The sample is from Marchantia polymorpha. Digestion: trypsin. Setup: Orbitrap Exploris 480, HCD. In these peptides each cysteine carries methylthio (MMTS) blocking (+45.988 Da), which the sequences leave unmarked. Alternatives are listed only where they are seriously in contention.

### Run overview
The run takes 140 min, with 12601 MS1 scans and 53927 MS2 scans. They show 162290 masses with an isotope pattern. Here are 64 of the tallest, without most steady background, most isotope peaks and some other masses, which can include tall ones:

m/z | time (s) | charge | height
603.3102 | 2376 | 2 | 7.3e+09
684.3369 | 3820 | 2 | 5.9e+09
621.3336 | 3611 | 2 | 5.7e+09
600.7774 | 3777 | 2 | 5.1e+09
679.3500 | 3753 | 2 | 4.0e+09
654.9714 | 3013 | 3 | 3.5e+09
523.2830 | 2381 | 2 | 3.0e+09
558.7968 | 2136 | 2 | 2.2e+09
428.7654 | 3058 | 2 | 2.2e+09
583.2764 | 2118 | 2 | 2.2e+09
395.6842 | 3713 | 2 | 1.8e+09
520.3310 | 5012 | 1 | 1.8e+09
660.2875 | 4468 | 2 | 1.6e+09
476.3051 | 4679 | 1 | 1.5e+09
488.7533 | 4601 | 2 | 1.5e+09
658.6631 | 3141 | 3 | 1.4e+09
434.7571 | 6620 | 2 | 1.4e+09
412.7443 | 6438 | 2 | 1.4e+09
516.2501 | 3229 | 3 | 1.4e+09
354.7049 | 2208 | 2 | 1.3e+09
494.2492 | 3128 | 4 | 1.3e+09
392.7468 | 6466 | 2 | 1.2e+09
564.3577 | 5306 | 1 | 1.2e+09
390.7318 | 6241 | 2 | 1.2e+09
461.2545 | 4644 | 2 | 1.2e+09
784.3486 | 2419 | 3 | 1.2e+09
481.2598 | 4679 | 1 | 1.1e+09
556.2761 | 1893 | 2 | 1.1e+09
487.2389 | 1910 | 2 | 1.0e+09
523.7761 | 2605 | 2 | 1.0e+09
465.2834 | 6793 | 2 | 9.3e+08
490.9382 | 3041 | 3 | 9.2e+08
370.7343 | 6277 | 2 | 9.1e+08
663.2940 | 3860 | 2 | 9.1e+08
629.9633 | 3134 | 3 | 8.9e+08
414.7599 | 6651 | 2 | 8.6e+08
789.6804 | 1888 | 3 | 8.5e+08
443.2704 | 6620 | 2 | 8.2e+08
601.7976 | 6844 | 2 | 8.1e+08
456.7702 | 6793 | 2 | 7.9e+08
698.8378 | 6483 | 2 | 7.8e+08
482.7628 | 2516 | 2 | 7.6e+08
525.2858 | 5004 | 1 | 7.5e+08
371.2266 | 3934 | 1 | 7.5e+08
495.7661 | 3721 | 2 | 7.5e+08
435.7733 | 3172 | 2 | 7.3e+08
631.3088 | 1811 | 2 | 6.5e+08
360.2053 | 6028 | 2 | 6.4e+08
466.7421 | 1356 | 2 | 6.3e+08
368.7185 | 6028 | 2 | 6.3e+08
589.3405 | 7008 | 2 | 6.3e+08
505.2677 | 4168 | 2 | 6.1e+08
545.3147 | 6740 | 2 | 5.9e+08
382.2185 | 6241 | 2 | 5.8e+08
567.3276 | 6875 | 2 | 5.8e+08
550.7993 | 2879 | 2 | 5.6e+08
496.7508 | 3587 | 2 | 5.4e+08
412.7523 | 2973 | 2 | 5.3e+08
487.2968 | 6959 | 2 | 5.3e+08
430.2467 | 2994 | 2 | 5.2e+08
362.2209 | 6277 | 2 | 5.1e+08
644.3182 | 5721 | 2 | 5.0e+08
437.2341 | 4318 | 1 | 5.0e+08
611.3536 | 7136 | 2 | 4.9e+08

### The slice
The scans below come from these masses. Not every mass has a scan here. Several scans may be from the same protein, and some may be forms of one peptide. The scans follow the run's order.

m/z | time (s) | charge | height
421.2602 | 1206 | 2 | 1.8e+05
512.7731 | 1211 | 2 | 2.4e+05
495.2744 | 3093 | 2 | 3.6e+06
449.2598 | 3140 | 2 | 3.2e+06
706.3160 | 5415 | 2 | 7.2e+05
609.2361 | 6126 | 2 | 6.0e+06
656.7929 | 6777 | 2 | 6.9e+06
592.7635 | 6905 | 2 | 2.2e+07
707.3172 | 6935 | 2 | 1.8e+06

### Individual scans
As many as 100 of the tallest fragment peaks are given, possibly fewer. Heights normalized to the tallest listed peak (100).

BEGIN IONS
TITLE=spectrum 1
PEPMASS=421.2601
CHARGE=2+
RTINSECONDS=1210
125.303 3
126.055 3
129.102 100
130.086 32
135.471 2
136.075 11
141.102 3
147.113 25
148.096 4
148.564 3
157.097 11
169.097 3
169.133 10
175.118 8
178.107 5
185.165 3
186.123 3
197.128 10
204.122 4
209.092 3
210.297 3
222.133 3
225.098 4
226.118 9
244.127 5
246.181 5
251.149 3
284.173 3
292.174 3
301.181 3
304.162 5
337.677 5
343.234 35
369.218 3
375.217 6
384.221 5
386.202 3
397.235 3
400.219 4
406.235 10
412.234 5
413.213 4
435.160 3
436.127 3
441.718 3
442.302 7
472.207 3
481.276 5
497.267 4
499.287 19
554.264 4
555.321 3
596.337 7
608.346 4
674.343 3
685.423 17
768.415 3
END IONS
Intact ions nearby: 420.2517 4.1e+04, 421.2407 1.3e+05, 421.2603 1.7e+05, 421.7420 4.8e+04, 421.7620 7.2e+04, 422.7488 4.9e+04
Top candidate: GVDKVPVK
Confidence: 0.98
From: Uncharacterized protein (Mp_4g00040, A0AAF6B4Q2)
Peak labels: {"129.10": "a2", "130.09": "y1-NH3", "147.11": "y1", "157.10": "b2", "169.13": "VP-CO internal", "197.13": "VP internal", "244.13": "a3", "246.18": "y2", "343.23": "y3", "400.22": "b4", "442.30": "y4", "481.28": "b5-H2O", "499.29": "b5", "596.34": "b6", "685.42": "y6"}

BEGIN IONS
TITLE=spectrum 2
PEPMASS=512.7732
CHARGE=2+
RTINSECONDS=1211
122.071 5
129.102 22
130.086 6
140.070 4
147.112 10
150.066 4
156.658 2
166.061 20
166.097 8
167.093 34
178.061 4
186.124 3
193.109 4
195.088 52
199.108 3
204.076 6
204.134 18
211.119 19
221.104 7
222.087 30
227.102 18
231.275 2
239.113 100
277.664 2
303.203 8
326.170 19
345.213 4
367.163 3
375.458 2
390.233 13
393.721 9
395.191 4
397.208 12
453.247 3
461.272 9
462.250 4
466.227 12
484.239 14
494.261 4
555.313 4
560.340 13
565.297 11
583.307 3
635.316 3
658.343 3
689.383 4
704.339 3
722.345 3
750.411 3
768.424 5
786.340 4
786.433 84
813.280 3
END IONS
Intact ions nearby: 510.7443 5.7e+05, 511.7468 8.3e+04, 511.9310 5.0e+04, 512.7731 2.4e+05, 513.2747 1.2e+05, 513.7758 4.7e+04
Top candidate: THPEVASVGK
Confidence: 0.99
From: Dihydrolipoyl dehydrogenase (AXG93_2015s1160, A0A176W2X0)
Peak labels: {"129.10": "y1-H2O", "130.09": "y1-NH3", "147.11": "y1", "186.12": "y2-H2O", "199.11": "PE-CO internal", "204.13": "y2", "211.12": "a2", "221.10": "b2-H2O", "227.10": "PE internal", "239.11": "b2", "303.20": "y3", "326.17": "PEV internal", "390.23": "y4", "393.72": "y8(2+)", "397.21": "PEVA internal", "453.25": "y9-H2O(2+)", "461.27": "y5", "462.25": "y9(2+)", "484.24": "PEVAS internal", "560.34": "y6", "583.31": "PEVASV internal", "635.32": "b6", "689.38": "y7", "704.34": "b7-H2O", "722.35": "b7", "768.42": "y8-H2O", "786.43": "y8"}

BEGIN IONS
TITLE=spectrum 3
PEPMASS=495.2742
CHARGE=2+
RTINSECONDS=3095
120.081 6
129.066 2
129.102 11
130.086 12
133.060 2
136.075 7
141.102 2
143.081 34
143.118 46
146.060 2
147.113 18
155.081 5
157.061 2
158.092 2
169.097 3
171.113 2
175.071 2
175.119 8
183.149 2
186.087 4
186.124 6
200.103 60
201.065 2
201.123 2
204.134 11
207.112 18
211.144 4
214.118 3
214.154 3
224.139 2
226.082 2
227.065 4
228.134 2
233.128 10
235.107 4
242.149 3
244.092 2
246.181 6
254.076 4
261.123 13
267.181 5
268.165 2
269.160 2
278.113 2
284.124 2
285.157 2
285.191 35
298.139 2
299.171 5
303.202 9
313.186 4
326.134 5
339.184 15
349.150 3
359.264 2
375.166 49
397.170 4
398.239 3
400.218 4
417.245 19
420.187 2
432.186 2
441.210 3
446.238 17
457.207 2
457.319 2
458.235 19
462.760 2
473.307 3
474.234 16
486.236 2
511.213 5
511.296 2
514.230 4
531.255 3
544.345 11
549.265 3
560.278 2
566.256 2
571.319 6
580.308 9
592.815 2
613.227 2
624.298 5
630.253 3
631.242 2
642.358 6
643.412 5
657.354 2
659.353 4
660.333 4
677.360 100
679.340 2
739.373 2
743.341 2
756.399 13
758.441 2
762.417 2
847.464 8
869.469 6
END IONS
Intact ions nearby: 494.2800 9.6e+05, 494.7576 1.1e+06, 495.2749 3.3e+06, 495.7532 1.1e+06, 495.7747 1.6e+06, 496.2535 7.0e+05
Top candidate: AAGIPYNVGK
Confidence: 0.99
From: Dihydrolipoyl dehydrogenase (AXG93_2015s1160, A0A176W2X0)
Peak labels: {"129.10": "y1-H2O", "130.09": "y1-NH3", "136.08": "immonium Y", "143.08": "b2", "147.11": "y1", "186.12": "y2-H2O", "200.10": "b3", "204.13": "y2", "242.15": "AGI internal", "268.17": "GIP internal", "285.19": "y3-H2O", "303.20": "y3", "313.19": "b4", "339.18": "y6(2+)", "375.17": "PYN internal", "400.22": "y4-NH3", "417.25": "y4", "474.23": "PYNV internal", "531.26": "PYNVG internal", "580.31": "y5", "660.33": "y6-NH3", "677.36": "y6", "847.46": "y8"}

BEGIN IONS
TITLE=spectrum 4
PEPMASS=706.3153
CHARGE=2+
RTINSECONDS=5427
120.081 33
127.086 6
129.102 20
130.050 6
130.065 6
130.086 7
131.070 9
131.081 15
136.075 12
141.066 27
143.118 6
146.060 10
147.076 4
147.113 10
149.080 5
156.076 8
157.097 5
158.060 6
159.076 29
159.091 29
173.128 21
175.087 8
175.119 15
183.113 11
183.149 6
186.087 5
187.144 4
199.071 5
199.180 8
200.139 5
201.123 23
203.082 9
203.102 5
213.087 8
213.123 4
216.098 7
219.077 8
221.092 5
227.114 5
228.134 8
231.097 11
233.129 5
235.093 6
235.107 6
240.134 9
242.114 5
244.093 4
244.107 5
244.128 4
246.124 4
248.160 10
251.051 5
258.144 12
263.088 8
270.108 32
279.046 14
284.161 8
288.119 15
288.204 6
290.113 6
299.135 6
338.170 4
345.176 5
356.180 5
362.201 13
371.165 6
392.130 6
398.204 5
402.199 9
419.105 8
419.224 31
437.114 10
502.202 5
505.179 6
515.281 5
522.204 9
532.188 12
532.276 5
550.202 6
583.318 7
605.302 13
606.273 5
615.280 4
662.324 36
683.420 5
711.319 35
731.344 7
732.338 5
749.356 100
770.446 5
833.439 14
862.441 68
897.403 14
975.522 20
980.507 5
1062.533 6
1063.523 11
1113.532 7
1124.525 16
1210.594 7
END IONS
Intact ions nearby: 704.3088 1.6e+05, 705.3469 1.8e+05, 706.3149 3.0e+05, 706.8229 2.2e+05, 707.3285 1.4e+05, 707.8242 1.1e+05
Top candidate: GTECLISGWGNTK
Confidence: 0.90
From: Trypsin (P00761, Sus scrofa), a common contaminant
Peak labels: {"129.10": "y1-H2O", "130.09": "y1-NH3", "131.08": "a2", "141.07": "b2-H2O", "147.11": "y1", "159.08": "b2", "159.09": "immonium W", "173.13": "IS-CO internal", "183.11": "IS-H2O internal", "201.12": "IS internal", "203.10": "TE-CO internal", "213.09": "TE-H2O internal", "216.10": "NT internal", "231.10": "TE internal", "235.09": "CL-CO internal", "240.13": "ISG-H2O internal", "244.11": "GW internal", "248.16": "y2", "251.05": "EC-CO internal", "258.14": "ISG internal", "263.09": "CL internal", "270.11": "b3-H2O", "279.05": "EC internal", "288.12": "b3", "345.18": "y3-NH3", "362.20": "y3", "392.13": "ECL internal", "402.20": "y4-NH3", "419.11": "b4-H2O", "419.22": "y4", "437.11": "b4", "522.20": "a5", "532.19": "b5-H2O", "550.20": "b5", "605.30": "y5", "662.32": "y6", "731.34": "y7-H2O", "749.36": "y7", "862.44": "y8", "975.52": "y9", "1124.53": "y10"}

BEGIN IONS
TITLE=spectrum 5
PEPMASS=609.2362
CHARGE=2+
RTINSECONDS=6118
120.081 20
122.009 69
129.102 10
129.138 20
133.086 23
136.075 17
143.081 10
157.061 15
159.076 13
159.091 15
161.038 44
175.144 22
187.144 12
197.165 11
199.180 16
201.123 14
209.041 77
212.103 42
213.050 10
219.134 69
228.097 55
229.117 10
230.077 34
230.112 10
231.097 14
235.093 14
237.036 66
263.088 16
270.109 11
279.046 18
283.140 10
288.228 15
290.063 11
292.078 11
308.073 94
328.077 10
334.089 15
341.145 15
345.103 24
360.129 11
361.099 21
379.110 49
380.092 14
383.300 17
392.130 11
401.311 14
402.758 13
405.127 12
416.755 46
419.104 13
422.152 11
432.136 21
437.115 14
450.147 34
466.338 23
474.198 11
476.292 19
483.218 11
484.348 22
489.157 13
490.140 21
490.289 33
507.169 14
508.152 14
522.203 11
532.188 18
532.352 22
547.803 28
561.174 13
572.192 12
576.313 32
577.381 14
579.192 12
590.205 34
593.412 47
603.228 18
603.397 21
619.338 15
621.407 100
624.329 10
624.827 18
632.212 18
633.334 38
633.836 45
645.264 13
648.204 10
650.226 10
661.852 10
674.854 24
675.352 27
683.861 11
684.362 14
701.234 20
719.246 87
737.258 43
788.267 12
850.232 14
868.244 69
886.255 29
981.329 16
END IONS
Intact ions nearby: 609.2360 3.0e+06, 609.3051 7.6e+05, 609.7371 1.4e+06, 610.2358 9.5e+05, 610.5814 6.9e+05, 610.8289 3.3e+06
Top candidate: SCAAAGTECLIS
Confidence: 0.99
From: Trypsin (P00761, Sus scrofa), a common contaminant
Peak labels: {"201.12": "y2-H2O", "209.04": "a2", "212.10": "AGT-H2O internal", "219.13": "y2", "230.11": "AGT internal", "237.04": "b2", "290.06": "b3-H2O", "292.08": "CAA internal", "308.07": "b3", "361.10": "b4-H2O", "379.11": "b4", "380.09": "TEC internal", "392.13": "ECL internal", "422.15": "a5", "432.14": "b5-H2O", "437.12": "GTEC internal", "450.15": "b5", "489.16": "b6-H2O", "507.17": "b6", "590.21": "b7-H2O", "719.25": "b8-H2O", "737.26": "b8", "868.24": "b9-H2O", "886.26": "b9", "981.33": "b10-H2O"}

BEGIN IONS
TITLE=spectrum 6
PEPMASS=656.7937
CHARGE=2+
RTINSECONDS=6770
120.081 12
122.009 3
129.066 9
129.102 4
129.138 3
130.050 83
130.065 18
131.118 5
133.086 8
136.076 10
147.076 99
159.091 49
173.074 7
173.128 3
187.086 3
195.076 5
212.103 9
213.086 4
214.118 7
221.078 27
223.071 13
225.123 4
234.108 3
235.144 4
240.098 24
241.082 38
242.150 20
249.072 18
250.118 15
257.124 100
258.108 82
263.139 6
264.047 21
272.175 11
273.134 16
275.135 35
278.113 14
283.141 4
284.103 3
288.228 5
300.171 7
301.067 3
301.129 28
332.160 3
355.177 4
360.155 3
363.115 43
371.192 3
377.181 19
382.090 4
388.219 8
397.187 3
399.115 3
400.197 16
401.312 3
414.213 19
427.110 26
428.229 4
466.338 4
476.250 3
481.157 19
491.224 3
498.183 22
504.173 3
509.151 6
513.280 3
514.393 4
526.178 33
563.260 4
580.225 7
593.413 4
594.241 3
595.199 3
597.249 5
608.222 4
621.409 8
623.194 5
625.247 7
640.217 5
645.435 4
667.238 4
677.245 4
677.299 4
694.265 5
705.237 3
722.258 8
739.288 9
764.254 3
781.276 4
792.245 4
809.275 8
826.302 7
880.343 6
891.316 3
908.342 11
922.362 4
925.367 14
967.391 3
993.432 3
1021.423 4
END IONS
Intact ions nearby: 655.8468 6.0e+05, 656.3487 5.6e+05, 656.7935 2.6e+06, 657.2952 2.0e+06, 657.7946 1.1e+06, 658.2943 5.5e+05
Top candidate: VCNYVNWIQQ
Confidence: 0.99
From: Trypsin (P00761, Sus scrofa), a common contaminant
Peak labels: {"129.07": "y1-H2O", "130.05": "y1-NH3", "136.08": "immonium Y", "147.08": "y1", "159.09": "immonium W", "214.12": "VN internal", "221.08": "a2", "235.14": "YV-CO internal", "242.15": "IQ internal", "249.07": "b2", "250.12": "NY-CO internal", "257.12": "y2-H2O", "258.11": "y2-NH3", "263.14": "YV internal", "264.05": "CN internal", "272.18": "WI-CO internal", "273.13": "NW-CO internal", "275.14": "y2", "278.11": "NY internal", "300.17": "WI internal", "301.13": "NW internal", "363.12": "b3", "371.19": "y3-NH3", "377.18": "NYV internal", "388.22": "y3", "400.20": "VNW internal", "414.21": "NWI internal", "427.11": "CNY internal", "428.23": "WIQ internal", "491.22": "NYVN internal", "498.18": "a4", "509.15": "b4-NH3", "513.28": "VNWI internal", "526.18": "b4", "563.26": "YVNW internal", "597.25": "a5", "608.22": "b5-NH3", "625.25": "b5", "722.26": "b6-NH3", "739.29": "b6", "908.34": "b7-NH3", "925.37": "b7", "1021.42": "b8-NH3"}

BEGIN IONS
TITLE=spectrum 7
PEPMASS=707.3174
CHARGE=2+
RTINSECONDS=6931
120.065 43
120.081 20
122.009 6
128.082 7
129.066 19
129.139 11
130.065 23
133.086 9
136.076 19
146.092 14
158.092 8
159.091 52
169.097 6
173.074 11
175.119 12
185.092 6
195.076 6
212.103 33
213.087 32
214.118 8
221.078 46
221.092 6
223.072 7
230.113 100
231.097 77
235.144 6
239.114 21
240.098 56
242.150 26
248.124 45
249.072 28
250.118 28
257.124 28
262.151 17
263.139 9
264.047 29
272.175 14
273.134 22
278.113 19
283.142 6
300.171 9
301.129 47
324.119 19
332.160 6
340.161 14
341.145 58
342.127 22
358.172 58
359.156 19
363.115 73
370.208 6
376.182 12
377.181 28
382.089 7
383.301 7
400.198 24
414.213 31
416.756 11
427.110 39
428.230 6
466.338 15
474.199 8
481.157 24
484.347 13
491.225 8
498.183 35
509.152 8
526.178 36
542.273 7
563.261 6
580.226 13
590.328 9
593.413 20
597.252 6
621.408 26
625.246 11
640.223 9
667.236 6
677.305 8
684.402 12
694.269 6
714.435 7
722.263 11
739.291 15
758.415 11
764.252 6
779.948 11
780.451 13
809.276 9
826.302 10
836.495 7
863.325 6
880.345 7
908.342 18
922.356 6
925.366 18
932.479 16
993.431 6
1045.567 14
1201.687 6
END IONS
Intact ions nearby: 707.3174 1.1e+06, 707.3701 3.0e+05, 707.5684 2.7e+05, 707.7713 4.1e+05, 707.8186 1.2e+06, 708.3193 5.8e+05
Against scan 6, this peptide measures about 101.05 Da heavier. Shared peaks include scan 6's b2, b3, b4, b5, b6 and b7. Moved by the same mass: scan 6's y1 to 248.12 (y2 here), y2 to 376.18 (y3 here).
Top candidate: VCNYVNWIQQT
Confidence: 0.99
From: Trypsin (P00761, Sus scrofa), a common contaminant
Peak labels: {"120.07": "y1", "136.08": "immonium Y", "159.09": "immonium W", "221.08": "a2", "230.11": "y2-H2O", "231.10": "y2-NH3", "248.12": "y2", "249.07": "b2", "358.17": "y3-H2O", "359.16": "y3-NH3", "363.12": "b3", "370.21": "IQQ internal", "376.18": "y3", "377.18": "NYV internal", "400.20": "VNW internal", "414.21": "NWI internal", "427.11": "CNY internal", "428.23": "WIQ internal", "491.23": "NYVN internal", "498.18": "a4", "509.15": "b4-NH3", "526.18": "b4", "542.27": "NWIQ internal", "563.26": "YVNW internal", "597.25": "a5", "625.25": "b5", "722.26": "b6-NH3", "739.29": "b6", "908.34": "b7-NH3", "925.37": "b7"}

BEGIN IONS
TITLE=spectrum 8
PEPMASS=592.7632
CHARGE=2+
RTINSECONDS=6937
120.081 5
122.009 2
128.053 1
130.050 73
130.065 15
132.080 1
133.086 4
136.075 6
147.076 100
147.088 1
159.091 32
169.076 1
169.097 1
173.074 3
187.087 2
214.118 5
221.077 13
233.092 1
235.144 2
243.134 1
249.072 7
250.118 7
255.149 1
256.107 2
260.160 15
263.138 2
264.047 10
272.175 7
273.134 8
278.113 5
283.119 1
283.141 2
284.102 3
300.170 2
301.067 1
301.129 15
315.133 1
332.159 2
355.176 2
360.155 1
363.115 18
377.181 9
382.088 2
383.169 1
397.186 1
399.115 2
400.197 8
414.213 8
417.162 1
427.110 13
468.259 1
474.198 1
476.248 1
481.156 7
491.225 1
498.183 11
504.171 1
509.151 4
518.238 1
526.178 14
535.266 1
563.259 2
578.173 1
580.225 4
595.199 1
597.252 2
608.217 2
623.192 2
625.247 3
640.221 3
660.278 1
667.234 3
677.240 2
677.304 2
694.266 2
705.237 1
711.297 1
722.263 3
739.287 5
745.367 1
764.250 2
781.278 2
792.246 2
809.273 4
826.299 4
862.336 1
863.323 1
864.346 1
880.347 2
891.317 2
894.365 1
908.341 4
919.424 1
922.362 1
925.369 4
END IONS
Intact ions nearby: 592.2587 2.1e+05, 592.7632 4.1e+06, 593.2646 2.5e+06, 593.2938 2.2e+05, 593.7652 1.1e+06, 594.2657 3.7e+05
Compared with scan 6, the neutral mass is about 128.06 Da lighter. Shared peaks include that scan's b2, b3, b4, b5, b6, b7 and y1. Shifted by that mass: scan 6's y3 to 260.16 (y2 here).
Top candidate: VCNYVNWIQ
Confidence: 0.99
From: Trypsin (P00761, Sus scrofa), a common contaminant
Peak labels: {"130.05": "y1-NH3", "136.08": "immonium Y", "147.08": "y1", "159.09": "immonium W", "214.12": "VN internal", "221.08": "a2", "235.14": "YV-CO internal", "243.13": "y2-NH3", "249.07": "b2", "250.12": "NY-CO internal", "260.16": "y2", "263.14": "YV internal", "264.05": "CN internal", "272.18": "WI-CO internal", "273.13": "NW-CO internal", "278.11": "NY internal", "300.17": "WI internal", "301.13": "NW internal", "363.12": "b3", "377.18": "NYV internal", "400.20": "VNW internal", "414.21": "NWI internal", "427.11": "CNY internal", "491.23": "NYVN internal", "498.18": "a4", "509.15": "b4-NH3", "526.18": "b4", "563.26": "YVNW internal", "597.25": "a5", "608.22": "b5-NH3", "625.25": "b5", "711.30": "a6", "722.26": "b6-NH3", "739.29": "b6", "908.34": "b7-NH3", "919.42": "y7-NH3", "925.37": "b7"}

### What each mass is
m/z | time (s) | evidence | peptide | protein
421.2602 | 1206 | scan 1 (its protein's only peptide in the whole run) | GVDKVPVK | Uncharacterized protein (A0AAF6B4Q2) (rests on one peptide)
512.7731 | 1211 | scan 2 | THPEVASVGK | Dihydrolipoyl dehydrogenase (A0A176W2X0)
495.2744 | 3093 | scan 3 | AAGIPYNVGK | Dihydrolipoyl dehydrogenase (A0A176W2X0)
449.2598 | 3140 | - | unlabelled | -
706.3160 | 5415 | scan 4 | GTECLISGWGNTK | Trypsin (P00761) of Sus scrofa, a contaminant
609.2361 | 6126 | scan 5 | SCAAAGTECLIS | Trypsin (P00761) of Sus scrofa, a contaminant
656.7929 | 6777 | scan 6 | VCNYVNWIQQ | Trypsin (P00761) of Sus scrofa, a contaminant
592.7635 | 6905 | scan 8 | VCNYVNWIQ | Trypsin (P00761) of Sus scrofa, a contaminant
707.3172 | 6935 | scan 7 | VCNYVNWIQQT | Trypsin (P00761) of Sus scrofa, a contaminant

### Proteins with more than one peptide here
- Scans 2 and 3: 2 peptides of Dihydrolipoyl dehydrogenase (AXG93_2015s1160, A0A176W2X0). These scans cover residues 406-415 and 422-431 of its 519 residues.
- Scans 4, 5, 6, 7 and 8: 5 peptides of Trypsin (P00761, Sus scrofa), a common contaminant. These scans cover residues 116-133 and 217-227 of its 231 residues.